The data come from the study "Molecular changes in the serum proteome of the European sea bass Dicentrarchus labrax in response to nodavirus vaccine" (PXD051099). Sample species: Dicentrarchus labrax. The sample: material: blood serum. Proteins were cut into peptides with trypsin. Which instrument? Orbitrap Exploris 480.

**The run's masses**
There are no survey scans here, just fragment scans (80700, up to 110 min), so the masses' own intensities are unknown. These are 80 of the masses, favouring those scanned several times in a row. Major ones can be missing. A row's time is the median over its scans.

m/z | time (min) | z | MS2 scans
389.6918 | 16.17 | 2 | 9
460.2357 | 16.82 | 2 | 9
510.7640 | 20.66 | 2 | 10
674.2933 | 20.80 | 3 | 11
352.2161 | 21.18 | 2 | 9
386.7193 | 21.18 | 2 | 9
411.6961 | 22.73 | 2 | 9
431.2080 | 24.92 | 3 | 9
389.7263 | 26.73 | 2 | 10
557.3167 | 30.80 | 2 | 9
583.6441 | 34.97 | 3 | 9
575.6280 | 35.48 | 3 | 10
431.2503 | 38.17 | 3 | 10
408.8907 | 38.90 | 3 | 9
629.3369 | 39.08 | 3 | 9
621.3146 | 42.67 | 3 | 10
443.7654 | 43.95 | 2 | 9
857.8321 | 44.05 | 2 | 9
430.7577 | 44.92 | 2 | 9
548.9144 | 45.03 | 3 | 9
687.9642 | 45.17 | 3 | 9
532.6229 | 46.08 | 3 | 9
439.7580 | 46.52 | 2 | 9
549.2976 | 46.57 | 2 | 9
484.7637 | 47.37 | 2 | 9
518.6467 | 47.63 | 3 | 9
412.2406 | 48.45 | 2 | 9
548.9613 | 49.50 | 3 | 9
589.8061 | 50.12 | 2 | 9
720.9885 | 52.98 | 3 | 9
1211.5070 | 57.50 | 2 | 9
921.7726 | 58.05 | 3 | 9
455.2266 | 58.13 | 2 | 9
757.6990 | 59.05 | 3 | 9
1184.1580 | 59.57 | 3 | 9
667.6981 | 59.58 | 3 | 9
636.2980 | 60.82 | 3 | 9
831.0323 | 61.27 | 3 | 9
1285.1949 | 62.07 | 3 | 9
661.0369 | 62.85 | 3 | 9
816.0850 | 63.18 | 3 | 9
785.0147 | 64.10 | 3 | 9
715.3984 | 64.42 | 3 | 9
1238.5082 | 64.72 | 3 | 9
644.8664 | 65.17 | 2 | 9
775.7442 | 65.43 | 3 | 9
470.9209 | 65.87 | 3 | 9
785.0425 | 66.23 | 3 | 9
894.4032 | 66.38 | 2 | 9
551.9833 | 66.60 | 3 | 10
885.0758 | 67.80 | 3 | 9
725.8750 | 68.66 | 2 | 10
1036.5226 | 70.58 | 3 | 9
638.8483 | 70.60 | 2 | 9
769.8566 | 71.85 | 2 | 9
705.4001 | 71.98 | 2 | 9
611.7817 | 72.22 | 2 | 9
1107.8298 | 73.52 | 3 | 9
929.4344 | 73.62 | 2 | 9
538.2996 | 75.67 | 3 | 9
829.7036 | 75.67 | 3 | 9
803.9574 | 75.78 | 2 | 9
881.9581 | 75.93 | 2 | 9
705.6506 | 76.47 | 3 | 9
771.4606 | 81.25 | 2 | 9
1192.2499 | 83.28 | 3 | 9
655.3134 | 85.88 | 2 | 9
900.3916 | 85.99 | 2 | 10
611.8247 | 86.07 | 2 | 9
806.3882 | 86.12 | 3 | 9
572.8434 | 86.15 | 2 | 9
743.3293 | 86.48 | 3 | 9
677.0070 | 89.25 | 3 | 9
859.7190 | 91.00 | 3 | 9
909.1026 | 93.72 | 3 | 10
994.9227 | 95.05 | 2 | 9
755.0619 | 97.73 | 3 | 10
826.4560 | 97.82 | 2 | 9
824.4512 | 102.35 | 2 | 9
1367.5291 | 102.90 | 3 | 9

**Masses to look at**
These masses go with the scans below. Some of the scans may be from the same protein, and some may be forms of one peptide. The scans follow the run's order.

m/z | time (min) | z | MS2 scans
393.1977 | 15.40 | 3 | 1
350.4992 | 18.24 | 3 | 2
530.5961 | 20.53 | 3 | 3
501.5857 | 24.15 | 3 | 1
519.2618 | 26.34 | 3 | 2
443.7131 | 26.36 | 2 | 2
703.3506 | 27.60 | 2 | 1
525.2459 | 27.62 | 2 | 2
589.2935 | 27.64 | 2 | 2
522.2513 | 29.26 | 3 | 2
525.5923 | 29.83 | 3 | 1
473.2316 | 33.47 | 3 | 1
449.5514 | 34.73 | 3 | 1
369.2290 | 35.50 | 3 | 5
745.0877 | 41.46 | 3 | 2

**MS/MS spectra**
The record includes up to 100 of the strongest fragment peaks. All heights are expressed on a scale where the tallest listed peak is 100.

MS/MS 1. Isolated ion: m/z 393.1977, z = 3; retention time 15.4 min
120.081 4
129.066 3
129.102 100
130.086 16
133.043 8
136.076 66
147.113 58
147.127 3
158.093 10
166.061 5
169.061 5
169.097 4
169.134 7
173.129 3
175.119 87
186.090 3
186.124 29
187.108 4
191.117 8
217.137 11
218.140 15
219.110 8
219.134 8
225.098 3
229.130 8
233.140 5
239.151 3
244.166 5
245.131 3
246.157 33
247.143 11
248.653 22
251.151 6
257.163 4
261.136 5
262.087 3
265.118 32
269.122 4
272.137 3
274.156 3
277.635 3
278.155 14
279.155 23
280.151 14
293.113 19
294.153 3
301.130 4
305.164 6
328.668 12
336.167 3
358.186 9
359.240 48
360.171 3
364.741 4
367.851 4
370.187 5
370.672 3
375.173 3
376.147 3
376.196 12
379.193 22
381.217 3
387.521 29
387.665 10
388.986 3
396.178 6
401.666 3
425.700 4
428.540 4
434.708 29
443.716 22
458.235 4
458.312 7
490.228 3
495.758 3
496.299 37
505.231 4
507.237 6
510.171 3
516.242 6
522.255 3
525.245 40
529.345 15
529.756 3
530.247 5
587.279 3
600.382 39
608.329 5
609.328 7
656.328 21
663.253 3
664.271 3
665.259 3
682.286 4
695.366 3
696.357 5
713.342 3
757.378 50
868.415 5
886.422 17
ID: KYETC[Carbamidomethyl]HLAR, 99%
Fragment assignments: 133.043 imm(C(cam)) | 136.076 imm(Y) | 158.093 y1-NH3 | 175.119 y1 | 229.130 y2-NH3 | 246.157 y2 | 248.653 y4(2+) | 251.151 HL internal | 262.087 TC[Carbamidomethyl] internal | 265.118 YE-CO internal | 274.156 b2-H2O | 293.113 YE internal | 328.668 y5(2+) | 359.240 y3 | 370.187 y6-H2O(2+) | 379.193 y6(2+) | 387.521 prec-NH3(3+) | 401.666 b6-NH3(2+) | 434.708 y7-H2O(2+) | 443.716 y7(2+) | 496.299 y4 | 505.231 b4-NH3 | 516.242 y8-H2O(2+) | 522.255 b4 | 525.245 y8(2+) | 656.328 y5 | 664.271 b5-H2O | 665.259 b5-NH3 | 682.286 b5 | 757.378 y6 | 868.415 y7-H2O | 886.422 y7

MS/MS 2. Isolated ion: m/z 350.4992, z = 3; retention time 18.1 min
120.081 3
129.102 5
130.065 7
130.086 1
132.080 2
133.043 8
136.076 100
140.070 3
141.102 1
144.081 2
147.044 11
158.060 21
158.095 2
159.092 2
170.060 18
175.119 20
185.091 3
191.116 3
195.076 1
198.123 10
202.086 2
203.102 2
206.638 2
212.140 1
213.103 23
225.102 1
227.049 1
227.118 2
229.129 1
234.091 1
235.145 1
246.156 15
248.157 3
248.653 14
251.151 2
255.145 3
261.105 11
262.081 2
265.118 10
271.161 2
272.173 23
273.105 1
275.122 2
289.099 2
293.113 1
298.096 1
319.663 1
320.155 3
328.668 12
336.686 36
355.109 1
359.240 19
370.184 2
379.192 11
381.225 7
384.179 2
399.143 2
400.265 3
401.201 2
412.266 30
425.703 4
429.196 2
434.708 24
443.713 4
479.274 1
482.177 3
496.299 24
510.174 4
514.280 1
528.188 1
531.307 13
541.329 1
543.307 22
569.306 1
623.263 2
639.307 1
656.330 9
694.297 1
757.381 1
Relative to scan 1, the neutral mass is about 128.10 Da lighter. The peaks in common include scan 1's y3, y4, y4(2+), y5, y5(2+), y6, y6(2+) and y7(2+).
ID: YETC[Carbamidomethyl]HLAR, 99%
Fragment assignments: 133.043 imm(C(cam)) | 136.076 imm(Y) | 158.095 y1-NH3 | 175.119 y1 | 229.129 y2-NH3 | 246.156 y2 | 248.653 y4(2+) | 251.151 HL internal | 265.118 a2 | 293.113 b2 | 298.096 C[Carbamidomethyl]H internal | 320.155 y5-NH3(2+) | 328.668 y5(2+) | 359.240 y3 | 370.184 y6-H2O(2+) | 379.192 y6(2+) | 399.143 TC[Carbamidomethyl]H internal | 434.708 y7-H2O(2+) | 443.713 y7(2+) | 479.274 y4-NH3 | 496.299 y4 | 528.188 ETC[Carbamidomethyl]H internal | 639.307 y5-NH3 | 656.330 y5 | 757.381 y6

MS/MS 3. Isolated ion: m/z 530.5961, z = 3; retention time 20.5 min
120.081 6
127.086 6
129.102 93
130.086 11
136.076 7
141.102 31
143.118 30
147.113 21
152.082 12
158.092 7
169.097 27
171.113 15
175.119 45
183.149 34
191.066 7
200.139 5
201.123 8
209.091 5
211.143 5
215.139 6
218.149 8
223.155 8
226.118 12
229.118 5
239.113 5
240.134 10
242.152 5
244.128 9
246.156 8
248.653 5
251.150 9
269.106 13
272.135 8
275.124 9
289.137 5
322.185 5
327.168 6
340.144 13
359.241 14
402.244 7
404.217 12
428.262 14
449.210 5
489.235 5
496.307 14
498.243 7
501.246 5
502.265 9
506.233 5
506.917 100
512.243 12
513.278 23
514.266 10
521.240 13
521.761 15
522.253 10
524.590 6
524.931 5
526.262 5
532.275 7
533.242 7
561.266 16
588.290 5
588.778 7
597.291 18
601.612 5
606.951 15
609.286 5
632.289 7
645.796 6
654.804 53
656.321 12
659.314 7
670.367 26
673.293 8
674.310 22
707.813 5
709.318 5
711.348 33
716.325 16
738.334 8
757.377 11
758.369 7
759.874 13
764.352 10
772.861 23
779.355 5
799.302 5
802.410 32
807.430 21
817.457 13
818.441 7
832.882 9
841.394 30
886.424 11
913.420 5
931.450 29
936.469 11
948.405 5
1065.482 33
ID: unassigned

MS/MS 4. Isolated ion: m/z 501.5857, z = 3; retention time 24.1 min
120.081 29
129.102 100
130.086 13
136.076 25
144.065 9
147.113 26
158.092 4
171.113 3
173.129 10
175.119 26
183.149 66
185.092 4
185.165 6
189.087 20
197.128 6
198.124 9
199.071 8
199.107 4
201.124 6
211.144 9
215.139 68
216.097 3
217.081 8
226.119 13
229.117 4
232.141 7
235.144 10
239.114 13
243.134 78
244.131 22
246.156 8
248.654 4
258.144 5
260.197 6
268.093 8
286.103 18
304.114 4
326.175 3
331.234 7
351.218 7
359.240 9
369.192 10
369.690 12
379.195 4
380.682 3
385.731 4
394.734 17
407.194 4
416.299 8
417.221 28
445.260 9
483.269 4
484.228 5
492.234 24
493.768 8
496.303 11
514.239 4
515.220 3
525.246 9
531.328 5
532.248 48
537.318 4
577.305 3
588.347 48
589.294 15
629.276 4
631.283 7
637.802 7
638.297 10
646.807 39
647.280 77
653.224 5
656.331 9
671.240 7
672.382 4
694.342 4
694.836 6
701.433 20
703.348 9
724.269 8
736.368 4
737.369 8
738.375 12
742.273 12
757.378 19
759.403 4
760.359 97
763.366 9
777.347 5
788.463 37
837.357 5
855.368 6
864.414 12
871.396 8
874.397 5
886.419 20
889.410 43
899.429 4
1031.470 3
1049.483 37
Compared with scan 1, this peptide measures about 325.16 Da heavier. Recurring here: that scan's y3, y4, y4(2+), y5, y6, y6(2+), y7 and y8(2+).
ID: PIDKYETC[Carbamidomethyl]HLAR, 99%
Fragment assignments: 136.076 imm(Y) | 158.092 y1-NH3 | 175.119 y1 | 183.149 a2 | 211.144 b2 | 246.156 y2 | 248.654 y4(2+) | 326.175 b3 | 359.240 y3 | 379.195 y6(2+) | 407.194 DKY internal | 496.303 y4 | 525.246 y8(2+) | 589.294 y9(2+) | 637.802 y10-H2O(2+) | 638.297 y10-NH3(2+) | 646.807 y10(2+) | 656.331 y5 | 694.342 y11-H2O(2+) | 694.836 y11-NH3(2+) | 703.348 y11(2+) | 757.378 y6 | 886.419 y7 | 1031.470 y8-H2O | 1049.483 y8

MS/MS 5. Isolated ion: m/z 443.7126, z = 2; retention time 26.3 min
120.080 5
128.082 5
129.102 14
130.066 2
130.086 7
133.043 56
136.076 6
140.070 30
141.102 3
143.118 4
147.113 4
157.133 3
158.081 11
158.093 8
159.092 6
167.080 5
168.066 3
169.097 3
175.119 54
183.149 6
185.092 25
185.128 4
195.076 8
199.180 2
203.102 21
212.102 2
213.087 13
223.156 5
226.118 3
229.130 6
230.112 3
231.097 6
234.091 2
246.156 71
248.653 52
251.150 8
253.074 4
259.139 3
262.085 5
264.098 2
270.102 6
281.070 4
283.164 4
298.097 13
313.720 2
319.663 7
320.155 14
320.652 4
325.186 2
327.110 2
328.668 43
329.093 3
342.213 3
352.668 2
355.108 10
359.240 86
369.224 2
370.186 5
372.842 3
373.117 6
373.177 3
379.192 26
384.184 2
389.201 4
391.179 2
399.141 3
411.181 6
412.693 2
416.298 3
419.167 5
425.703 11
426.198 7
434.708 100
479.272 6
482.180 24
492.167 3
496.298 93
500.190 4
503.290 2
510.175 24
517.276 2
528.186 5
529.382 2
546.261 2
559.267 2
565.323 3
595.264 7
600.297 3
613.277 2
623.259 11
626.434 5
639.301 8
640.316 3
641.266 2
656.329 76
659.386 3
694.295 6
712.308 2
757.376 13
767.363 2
Against scan 2, this peptide measures about 163.07 Da lighter. Shared peaks include that scan's y2, y3, y4, y4(2+), y5, y5(2+), y6 and y6(2+).
ID: ETC[Carbamidomethyl]HLAR, 99%
Fragment assignments: 133.043 imm(C(cam)) | 157.133 LA-CO internal | 158.093 y1-NH3 | 175.119 y1 | 185.128 LA internal | 203.102 a2 | 213.087 b2-H2O | 223.156 HL-CO internal | 229.130 y2-NH3 | 231.097 b2 | 234.091 TC[Carbamidomethyl]-CO internal | 246.156 y2 | 248.653 y4(2+) | 251.150 HL internal | 262.085 TC[Carbamidomethyl] internal | 270.102 C[Carbamidomethyl]H-CO internal | 298.097 C[Carbamidomethyl]H internal | 320.155 y5-NH3(2+) | 328.668 y5(2+) | 342.213 y3-NH3 | 359.240 y3 | 370.186 y6-H2O(2+) | 373.117 b3-H2O | 379.192 y6(2+) | 399.141 TC[Carbamidomethyl]H internal | 411.181 C[Carbamidomethyl]HL internal | 434.708 prec-H2O(2+) | 479.272 y4-NH3 | 496.298 y4 | 500.190 a4 | 510.175 b4-H2O | 528.186 b4 | 613.277 a5 | 623.259 b5-H2O | 639.301 y5-NH3 | 641.266 b5 | 656.329 y5 | 694.295 b6-H2O | 712.308 b6 | 757.376 y6

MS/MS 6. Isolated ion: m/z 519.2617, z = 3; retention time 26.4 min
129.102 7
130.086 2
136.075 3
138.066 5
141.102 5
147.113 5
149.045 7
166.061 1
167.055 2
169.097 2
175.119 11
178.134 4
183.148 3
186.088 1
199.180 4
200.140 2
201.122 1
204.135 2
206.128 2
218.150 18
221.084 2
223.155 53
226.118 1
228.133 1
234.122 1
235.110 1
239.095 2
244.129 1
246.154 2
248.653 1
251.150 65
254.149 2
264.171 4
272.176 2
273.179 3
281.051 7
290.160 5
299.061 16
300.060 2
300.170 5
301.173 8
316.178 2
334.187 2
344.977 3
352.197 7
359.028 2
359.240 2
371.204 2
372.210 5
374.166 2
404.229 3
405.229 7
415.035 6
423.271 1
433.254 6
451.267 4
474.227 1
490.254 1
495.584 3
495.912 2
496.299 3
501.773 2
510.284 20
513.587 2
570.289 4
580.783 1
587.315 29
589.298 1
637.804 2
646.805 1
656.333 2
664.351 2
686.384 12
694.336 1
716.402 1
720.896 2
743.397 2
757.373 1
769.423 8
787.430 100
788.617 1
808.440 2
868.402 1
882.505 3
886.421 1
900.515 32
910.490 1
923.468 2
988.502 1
ID: APID[Dehydrated]KYETC[Carbamidomethyl]HLAR, 35%
Fragment assignments: 136.075 imm(Y) | 141.102 a2 | 169.097 b2 | 175.119 y1 | 246.154 y2 | 248.653 y4(2+) | 254.149 b5(2+) | 264.171 b3-H2O | 359.240 y3 | 495.584 y12(3+) | 496.299 y4 | 513.587 prec-NH3(3+) | 580.783 y9-NH3(2+) | 589.298 y9(2+) | 637.804 y10(2+) | 646.805 b11-H2O(2+) | 656.333 y5 | 694.336 y11(2+) | 757.373 y6 | 868.402 y7-H2O | 886.421 y7

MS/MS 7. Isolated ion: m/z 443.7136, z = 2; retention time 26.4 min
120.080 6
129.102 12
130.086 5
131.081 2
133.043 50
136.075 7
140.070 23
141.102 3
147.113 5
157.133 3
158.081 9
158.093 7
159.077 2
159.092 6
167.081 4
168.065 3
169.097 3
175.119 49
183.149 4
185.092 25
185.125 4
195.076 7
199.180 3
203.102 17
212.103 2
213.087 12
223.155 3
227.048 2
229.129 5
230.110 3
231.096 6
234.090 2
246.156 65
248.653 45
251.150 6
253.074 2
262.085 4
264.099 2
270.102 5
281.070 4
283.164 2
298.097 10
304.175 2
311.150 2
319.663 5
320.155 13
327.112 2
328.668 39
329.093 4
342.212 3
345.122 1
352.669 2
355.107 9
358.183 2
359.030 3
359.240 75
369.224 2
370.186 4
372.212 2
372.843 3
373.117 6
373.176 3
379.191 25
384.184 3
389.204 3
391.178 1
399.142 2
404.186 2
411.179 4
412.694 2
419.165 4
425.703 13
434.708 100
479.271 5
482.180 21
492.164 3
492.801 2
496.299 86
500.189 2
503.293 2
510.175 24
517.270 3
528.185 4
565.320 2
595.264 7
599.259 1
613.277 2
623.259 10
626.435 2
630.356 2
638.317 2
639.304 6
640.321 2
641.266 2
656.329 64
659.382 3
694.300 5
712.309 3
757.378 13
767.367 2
Same precursor as scan 5 and at about the same time. Recurring here: that scan's y2, y3, y4, y4(2+), y5, y5(2+), y6 and y6(2+).
ID: ETC[Carbamidomethyl]HLAR, 99%
Fragment assignments: 133.043 imm(C(cam)) | 158.093 y1-NH3 | 175.119 y1 | 203.102 a2 | 213.087 b2-H2O | 223.155 HL-CO internal | 229.129 y2-NH3 | 231.096 b2 | 234.090 TC[Carbamidomethyl]-CO internal | 246.156 y2 | 248.653 y4(2+) | 251.150 HL internal | 262.085 TC[Carbamidomethyl] internal | 270.102 C[Carbamidomethyl]H-CO internal | 298.097 C[Carbamidomethyl]H internal | 320.155 y5-NH3(2+) | 328.668 y5(2+) | 342.212 y3-NH3 | 359.240 y3 | 370.186 y6-H2O(2+) | 373.117 b3-H2O | 379.191 y6(2+) | 399.142 TC[Carbamidomethyl]H internal | 411.179 C[Carbamidomethyl]HL internal | 434.708 prec-H2O(2+) | 479.271 y4-NH3 | 496.299 y4 | 500.189 a4 | 510.175 b4-H2O | 528.185 b4 | 613.277 a5 | 623.259 b5-H2O | 639.304 y5-NH3 | 641.266 b5 | 656.329 y5 | 694.300 b6-H2O | 712.309 b6 | 757.378 y6

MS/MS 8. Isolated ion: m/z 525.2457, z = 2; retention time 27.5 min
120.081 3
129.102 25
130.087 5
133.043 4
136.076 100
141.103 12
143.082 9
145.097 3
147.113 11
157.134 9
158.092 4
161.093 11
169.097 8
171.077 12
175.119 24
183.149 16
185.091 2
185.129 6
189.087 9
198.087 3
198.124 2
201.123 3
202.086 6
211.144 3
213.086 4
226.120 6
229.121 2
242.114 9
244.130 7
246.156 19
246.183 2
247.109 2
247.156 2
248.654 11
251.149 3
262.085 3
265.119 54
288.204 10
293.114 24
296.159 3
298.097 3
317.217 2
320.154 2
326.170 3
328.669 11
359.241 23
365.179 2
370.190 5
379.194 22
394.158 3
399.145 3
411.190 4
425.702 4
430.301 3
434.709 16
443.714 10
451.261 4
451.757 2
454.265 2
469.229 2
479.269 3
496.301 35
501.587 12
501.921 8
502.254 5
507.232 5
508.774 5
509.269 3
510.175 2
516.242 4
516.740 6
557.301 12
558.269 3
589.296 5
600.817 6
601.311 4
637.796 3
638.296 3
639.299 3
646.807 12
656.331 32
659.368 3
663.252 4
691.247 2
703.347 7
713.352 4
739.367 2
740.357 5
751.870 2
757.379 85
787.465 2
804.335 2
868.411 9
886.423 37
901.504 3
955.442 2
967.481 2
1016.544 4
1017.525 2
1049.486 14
The same neutral mass as scan 2, at another charge, but 9 min later. Recurring here: that scan's y3, y4, y4(2+), y5, y5(2+), y6, y6(2+) and y7(2+).
ID: YETC[Carbamidomethyl]HLAR, 99%
Fragment assignments: 133.043 imm(C(cam)) | 136.076 imm(Y) | 157.134 LA-CO internal | 158.092 y1-NH3 | 175.119 y1 | 185.129 LA internal | 246.156 y2 | 248.654 y4(2+) | 251.149 HL internal | 262.085 TC[Carbamidomethyl] internal | 265.119 a2 | 293.114 b2 | 298.097 C[Carbamidomethyl]H internal | 320.154 y5-NH3(2+) | 328.669 y5(2+) | 359.241 y3 | 370.190 y6-H2O(2+) | 379.194 y6(2+) | 394.158 b3 | 399.145 TC[Carbamidomethyl]H internal | 434.709 y7-H2O(2+) | 443.714 y7(2+) | 479.269 y4-NH3 | 496.301 y4 | 516.242 prec-H2O(2+) | 639.299 y5-NH3 | 656.331 y5 | 663.252 a5 | 691.247 b5 | 739.367 y6-H2O | 740.357 y6-NH3 | 757.379 y6 | 804.335 b6 | 868.411 y7-H2O | 886.423 y7 | 1049.486 prec
Probably co-isolated: STAISPDNKNDIAVK, charge 3, m/z 524.95; its peaks: 147.113 y1 | 189.087 b2 | 246.183 y2 | 317.217 y3 | 430.301 y4 | 787.465 y7 | 1016.544 y9

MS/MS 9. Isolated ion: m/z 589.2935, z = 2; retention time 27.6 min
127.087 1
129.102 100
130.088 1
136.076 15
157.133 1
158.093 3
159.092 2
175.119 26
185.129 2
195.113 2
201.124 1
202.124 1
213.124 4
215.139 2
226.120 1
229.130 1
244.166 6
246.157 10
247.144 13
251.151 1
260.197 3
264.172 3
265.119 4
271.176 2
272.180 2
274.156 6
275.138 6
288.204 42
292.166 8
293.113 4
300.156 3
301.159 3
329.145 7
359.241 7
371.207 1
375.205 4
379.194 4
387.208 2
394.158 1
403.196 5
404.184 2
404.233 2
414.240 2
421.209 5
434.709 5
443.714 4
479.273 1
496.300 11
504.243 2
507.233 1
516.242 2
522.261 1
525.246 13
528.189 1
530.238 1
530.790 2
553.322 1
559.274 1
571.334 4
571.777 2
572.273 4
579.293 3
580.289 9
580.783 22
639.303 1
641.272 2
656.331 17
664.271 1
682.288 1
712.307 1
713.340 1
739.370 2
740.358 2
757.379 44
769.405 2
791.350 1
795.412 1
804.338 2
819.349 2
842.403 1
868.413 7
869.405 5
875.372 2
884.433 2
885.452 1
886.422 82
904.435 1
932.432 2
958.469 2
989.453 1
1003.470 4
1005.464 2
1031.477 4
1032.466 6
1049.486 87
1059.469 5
Same neutral mass as scan 1, in a different charge state, but 12 min later. The peaks in common include scan 1's y3, y4, y5, y6, y6(2+), y7, y7(2+) and y8(2+).
ID: KYETC[Carbamidomethyl]HLAR, 99%
Fragment assignments: 136.076 imm(Y) | 157.133 LA-CO internal | 158.093 y1-NH3 | 175.119 y1 | 185.129 LA internal | 229.130 y2-NH3 | 246.157 y2 | 251.151 HL internal | 264.172 a2 | 265.119 YE-CO internal | 274.156 b2-H2O | 275.138 b2-NH3 | 292.166 b2 | 293.113 YE internal | 359.241 y3 | 379.194 y6(2+) | 403.196 b3-H2O | 404.184 b3-NH3 | 421.209 b3 | 434.709 y7-H2O(2+) | 443.714 y7(2+) | 479.273 y4-NH3 | 496.300 y4 | 504.243 b4-H2O | 516.242 y8-H2O(2+) | 522.261 b4 | 525.246 y8(2+) | 528.189 ETC[Carbamidomethyl]H internal | 580.289 prec-H2O(2+) | 580.783 prec-NH3(2+) | 639.303 y5-NH3 | 656.331 y5 | 664.271 b5-H2O | 682.288 b5 | 739.370 y6-H2O | 740.358 y6-NH3 | 757.379 y6 | 791.350 a6 | 819.349 b6 | 868.413 y7-H2O | 886.422 y7 | 904.435 a7 | 932.432 b7 | 1003.470 b8 | 1031.477 y8-H2O | 1032.466 y8-NH3 | 1049.486 y8

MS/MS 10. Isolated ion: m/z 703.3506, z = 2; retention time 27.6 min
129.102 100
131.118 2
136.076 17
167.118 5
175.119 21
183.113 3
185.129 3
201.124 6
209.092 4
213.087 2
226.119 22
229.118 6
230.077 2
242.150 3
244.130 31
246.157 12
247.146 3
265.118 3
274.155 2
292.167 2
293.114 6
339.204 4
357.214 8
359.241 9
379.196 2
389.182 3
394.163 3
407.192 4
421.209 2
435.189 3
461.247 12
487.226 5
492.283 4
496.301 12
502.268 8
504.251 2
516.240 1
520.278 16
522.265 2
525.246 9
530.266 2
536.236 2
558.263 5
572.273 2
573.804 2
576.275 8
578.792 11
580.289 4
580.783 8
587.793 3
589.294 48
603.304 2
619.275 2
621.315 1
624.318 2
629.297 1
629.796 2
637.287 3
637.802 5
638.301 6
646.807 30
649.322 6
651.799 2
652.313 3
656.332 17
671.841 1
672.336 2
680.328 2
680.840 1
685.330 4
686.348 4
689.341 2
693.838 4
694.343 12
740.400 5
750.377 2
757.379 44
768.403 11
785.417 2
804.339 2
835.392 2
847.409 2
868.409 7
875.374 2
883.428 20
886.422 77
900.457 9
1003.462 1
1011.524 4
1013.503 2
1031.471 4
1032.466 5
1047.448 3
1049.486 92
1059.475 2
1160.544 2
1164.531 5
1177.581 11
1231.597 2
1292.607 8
Compared with scan 4, the neutral mass is about 97.05 Da lighter. Shared peaks include that scan's y5, y6, y6(2+), y7, y8, y8(2+), y9(2+) and y10(2+).
ID: IDKYETC[Carbamidomethyl]HLAR, 99%
Fragment assignments: 136.076 imm(Y) | 175.119 y1 | 185.129 LA internal | 201.124 a2 | 229.118 b2 | 244.130 DK internal | 246.157 y2 | 265.118 YE-CO internal | 292.167 KY internal | 293.114 YE internal | 339.204 b3-H2O | 357.214 b3 | 359.241 y3 | 379.196 y6(2+) | 394.163 YET internal | 407.192 DKY internal | 421.209 KYE internal | 492.283 a4 | 496.301 y4 | 502.268 b4-H2O | 516.240 y8-H2O(2+) | 520.278 b4 | 525.246 y8(2+) | 536.236 DKYE internal | 580.289 y9-H2O(2+) | 589.294 y9(2+) | 637.802 y10-H2O(2+) | 638.301 y10-H2O(2+) isotope | 646.807 y10(2+) | 649.322 b5 | 656.332 y5 | 694.343 prec-H2O(2+) | 757.379 y6 | 868.409 y7-H2O | 886.422 y7 | 1031.471 y8-H2O | 1032.466 y8-NH3 | 1049.486 y8 | 1160.544 b9 | 1177.581 y9 | 1292.607 y10

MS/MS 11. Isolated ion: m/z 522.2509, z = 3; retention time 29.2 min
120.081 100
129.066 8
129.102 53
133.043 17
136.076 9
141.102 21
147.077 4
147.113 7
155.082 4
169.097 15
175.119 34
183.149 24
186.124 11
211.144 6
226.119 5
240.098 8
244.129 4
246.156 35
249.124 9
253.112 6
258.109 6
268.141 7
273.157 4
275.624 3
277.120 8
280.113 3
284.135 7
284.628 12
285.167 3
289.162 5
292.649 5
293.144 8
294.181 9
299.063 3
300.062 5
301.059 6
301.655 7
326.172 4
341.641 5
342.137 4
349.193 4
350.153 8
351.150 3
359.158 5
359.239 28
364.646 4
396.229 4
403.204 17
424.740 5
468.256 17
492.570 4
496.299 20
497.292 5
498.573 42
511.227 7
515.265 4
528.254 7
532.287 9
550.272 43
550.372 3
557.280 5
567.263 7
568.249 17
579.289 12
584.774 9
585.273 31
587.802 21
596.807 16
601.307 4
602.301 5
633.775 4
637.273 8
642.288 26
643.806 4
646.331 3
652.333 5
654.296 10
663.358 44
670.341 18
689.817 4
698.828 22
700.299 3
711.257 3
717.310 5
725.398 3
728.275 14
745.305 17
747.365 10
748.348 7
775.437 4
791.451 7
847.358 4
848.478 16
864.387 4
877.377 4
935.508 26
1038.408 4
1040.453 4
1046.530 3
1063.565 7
Relative to scan 4, this peptide measures about 62.00 Da heavier. The peaks in common include that scan's y1, y2, y3 and y4.
ID: APIDKYETC[Trioxidation]HLAR, 85%
Fragment assignments: 136.076 imm(Y) | 141.102 a2 | 169.097 b2 | 175.119 y1 | 246.156 y2 | 326.172 PID internal | 359.239 y3 | 496.299 y4 | 498.573 y12(3+) | 584.774 y9(2+) | 633.775 y10-NH3(2+) | 642.288 y10(2+) | 689.817 y11-H2O(2+) | 698.828 y11(2+) | 748.348 y6 | 877.377 y7 | 1040.453 y8

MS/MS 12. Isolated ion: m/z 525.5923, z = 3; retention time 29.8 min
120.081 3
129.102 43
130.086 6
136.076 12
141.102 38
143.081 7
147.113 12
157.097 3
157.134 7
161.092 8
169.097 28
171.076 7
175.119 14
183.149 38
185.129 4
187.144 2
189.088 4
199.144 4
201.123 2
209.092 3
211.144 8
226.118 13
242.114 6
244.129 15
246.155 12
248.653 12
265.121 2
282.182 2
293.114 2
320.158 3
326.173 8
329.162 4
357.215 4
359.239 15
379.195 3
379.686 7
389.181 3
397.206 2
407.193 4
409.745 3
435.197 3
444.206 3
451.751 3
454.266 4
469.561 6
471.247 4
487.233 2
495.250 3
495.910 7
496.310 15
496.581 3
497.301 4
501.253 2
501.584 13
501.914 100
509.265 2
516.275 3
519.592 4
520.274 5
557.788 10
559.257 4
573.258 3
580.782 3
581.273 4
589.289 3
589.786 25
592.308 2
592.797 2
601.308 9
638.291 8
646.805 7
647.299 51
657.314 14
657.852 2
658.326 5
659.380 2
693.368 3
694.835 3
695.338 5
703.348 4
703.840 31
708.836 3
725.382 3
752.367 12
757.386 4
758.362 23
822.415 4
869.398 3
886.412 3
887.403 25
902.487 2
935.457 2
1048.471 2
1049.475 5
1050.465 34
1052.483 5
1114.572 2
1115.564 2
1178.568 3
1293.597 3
ID: no confident match

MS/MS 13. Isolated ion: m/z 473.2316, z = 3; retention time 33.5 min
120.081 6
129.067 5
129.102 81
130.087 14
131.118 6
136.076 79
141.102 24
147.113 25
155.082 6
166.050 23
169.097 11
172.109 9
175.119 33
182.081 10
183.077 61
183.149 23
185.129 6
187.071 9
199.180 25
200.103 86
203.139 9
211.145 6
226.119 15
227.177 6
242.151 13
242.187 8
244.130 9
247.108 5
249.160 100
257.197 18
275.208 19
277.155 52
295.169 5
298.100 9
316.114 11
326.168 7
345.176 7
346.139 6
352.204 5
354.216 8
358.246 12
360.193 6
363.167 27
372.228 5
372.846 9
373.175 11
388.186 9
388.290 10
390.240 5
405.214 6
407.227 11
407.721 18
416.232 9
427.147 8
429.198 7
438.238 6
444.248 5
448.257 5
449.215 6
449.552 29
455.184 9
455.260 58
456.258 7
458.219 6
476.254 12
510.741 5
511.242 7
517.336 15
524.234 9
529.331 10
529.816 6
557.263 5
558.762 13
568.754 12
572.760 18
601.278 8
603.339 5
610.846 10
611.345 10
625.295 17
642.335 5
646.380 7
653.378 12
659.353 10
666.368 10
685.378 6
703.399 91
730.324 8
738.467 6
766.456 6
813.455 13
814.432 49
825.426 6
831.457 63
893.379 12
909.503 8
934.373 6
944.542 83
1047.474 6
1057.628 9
Against scan 11, the neutral mass is about 147.06 Da lighter. Recurring here: that scan's b2. Moved by the same mass, divided by the ion's charge: that scan's y6 to 601.278 (y5 here), y7 to 730.324 (y6 here), y8 to 893.379 (y7 here), y9(2+) to 511.242 (y8(2+) here), y10(2+) to 568.754 (y9(2+) here).
ID: APIDKYETC[Carbamidomethyl]HLA, 90%
Fragment assignments: 136.076 imm(Y) | 141.102 a2 | 169.097 b2 | 185.129 y2-H2O | 203.139 y2 | 449.552 y11(3+) | 511.242 y8(2+) | 568.754 y9(2+) | 601.278 y5 | 625.295 y10(2+) | 730.324 y6 | 893.379 y7

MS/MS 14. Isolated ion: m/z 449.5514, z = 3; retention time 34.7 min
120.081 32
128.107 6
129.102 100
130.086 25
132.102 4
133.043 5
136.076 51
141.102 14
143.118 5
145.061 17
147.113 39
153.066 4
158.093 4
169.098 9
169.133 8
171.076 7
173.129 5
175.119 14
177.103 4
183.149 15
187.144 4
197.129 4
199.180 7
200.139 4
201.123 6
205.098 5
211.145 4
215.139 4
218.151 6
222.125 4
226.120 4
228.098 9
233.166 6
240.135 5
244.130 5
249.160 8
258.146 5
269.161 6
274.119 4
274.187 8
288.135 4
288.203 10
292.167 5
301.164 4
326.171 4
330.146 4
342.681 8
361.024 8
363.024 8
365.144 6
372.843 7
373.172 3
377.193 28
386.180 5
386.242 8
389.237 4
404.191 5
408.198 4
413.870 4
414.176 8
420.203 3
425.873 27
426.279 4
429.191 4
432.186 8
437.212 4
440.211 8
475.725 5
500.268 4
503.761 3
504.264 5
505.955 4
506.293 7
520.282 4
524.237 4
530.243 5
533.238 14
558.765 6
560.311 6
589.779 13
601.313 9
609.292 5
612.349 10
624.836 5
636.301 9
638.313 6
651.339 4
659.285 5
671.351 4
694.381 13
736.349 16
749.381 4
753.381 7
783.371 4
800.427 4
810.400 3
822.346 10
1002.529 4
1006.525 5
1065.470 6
Compared with scan 13, this peptide measures about 71.04 Da lighter. Recurring here: scan 13's b2. Moved by the same mass, divided by the ion's charge: that scan's y2 to 132.102 (y1 here), y5 to 530.243 (y4 here), y6 to 659.285 (y5 here), y7 to 822.346 (y6 here), y8(2+) to 475.725 (y7(2+) here).
ID: APIDKYETC[Carbamidomethyl]HL, 99%
Fragment assignments: 132.102 y1 | 133.043 imm(C(cam)) | 136.076 imm(Y) | 141.102 a2 | 169.098 b2 | 269.161 y2 | 330.146 y5(2+) | 425.873 y10(3+) | 429.191 y3 | 475.725 y7(2+) | 524.237 y8-H2O(2+) | 530.243 y4 | 533.238 y8(2+) | 589.779 y9(2+) | 638.313 y10(2+) | 659.285 y5 | 671.351 b6-NH3 | 822.346 y6 | 1065.470 y8

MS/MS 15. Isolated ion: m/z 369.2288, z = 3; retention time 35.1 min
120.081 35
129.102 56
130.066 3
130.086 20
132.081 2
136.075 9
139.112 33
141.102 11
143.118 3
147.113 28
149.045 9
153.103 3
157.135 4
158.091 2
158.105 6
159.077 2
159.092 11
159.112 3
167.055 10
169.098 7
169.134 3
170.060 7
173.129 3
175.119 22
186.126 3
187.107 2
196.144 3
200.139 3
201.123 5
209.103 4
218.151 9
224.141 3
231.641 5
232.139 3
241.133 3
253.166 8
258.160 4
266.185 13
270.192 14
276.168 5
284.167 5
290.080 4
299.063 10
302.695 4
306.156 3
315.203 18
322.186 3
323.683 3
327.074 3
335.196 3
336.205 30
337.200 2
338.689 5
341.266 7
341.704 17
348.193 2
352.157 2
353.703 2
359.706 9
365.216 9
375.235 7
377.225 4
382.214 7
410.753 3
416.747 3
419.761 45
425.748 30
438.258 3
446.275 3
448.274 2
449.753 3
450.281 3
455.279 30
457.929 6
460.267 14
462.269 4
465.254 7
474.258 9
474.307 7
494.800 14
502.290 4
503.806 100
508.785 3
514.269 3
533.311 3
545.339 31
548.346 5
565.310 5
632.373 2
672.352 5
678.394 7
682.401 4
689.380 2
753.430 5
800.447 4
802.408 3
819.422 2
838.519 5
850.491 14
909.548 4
ID: no peptide assigned

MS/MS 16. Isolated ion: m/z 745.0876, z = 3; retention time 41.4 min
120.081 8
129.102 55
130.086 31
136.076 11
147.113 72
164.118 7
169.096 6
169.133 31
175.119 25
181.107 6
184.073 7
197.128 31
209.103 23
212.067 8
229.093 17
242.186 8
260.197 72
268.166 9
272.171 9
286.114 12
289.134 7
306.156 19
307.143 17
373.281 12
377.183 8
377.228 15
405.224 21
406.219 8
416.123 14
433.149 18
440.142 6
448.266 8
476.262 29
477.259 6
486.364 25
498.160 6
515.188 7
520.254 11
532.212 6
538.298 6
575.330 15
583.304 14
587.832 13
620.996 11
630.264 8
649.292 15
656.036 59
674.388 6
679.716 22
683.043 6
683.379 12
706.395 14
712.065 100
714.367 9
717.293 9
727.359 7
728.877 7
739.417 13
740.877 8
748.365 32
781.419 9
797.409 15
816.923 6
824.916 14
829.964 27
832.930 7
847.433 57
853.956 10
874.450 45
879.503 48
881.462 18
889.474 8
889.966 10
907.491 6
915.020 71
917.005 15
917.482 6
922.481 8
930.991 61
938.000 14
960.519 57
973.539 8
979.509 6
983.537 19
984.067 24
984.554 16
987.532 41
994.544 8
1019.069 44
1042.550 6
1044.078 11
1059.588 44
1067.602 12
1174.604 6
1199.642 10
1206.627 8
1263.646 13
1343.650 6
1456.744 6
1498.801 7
ID: VPAHAVVTRKDQQMADLILK, 99%
Fragment assignments: 129.102 y1-H2O | 130.086 y1-NH3 | 147.113 y1 | 169.096 PA internal | 169.133 a2 | 181.107 AH-CO internal | 197.128 b2 | 209.103 AH internal | 242.186 y2-H2O | 260.197 y2 | 268.166 b3 | 306.156 PAH internal | 373.281 y3 | 377.228 a4 | 405.224 b4 | 448.266 a5 | 476.262 b5 | 486.364 y4 | 575.330 b6 | 587.832 b11(2+) | 656.036 y17(3+) | 679.716 y18(3+) | 712.065 y19(3+) | 739.417 prec-NH3(3+) | 781.419 b14(2+) | 829.964 y14(2+) | 874.450 b16(2+) | 879.503 y15(2+) | 915.020 y16(2+) | 922.481 b17-NH3(2+) | 930.991 b17(2+) | 983.537 y17(2+) | 987.532 b18(2+) | 1019.069 y18(2+) | 1042.550 y9-NH3 | 1044.078 b19(2+) | 1059.588 y9 | 1067.602 y19(2+) | 1174.604 y10

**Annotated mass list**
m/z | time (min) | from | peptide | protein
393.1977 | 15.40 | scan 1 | KYETC[Carbamidomethyl]HLAR | Serotransferrin (A0A8C4EEN9)
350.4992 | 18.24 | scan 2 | YETC[Carbamidomethyl]HLAR | Serotransferrin (A0A8C4EEN9)
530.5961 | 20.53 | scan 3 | not assigned | -
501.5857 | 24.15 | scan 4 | PIDKYETC[Carbamidomethyl]HLAR | Serotransferrin (A0A8C4EEN9)
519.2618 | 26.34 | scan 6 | APID[Dehydrated]KYETC[Carbamidomethyl]HLAR (only a guess) | Serotransferrin (A0A8C4EEN9), if the peptide is right
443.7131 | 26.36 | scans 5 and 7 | ETC[Carbamidomethyl]HLAR | Serotransferrin (A0A8C4EEN9)
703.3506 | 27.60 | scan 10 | IDKYETC[Carbamidomethyl]HLAR | Serotransferrin (A0A8C4EEN9)
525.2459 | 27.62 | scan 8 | YETC[Carbamidomethyl]HLAR | Serotransferrin (A0A8C4EEN9)
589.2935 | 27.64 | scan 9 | KYETC[Carbamidomethyl]HLAR | Serotransferrin (A0A8C4EEN9)
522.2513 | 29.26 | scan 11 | APIDKYETC[Trioxidation]HLAR | Serotransferrin (A0A8C4EEN9)
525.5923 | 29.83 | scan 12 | not assigned | -
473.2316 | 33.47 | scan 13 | APIDKYETC[Carbamidomethyl]HLA | Serotransferrin (A0A8C4EEN9)
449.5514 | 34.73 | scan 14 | APIDKYETC[Carbamidomethyl]HL | Serotransferrin (A0A8C4EEN9)
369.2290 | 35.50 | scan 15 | not assigned | -
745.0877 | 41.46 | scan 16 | VPAHAVVTRKDQQMADLILK | Serotransferrin (A0A8C4EEN9)

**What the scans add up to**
- Scans 1, 2, 4, 5, 7, 8, 9, 10, 11, 13, 14 and 16: 9 peptides of Serotransferrin (A0A8C4EEN9). These scans cover residues 241-273 of its 685 residues. Scan 6 may belong here too.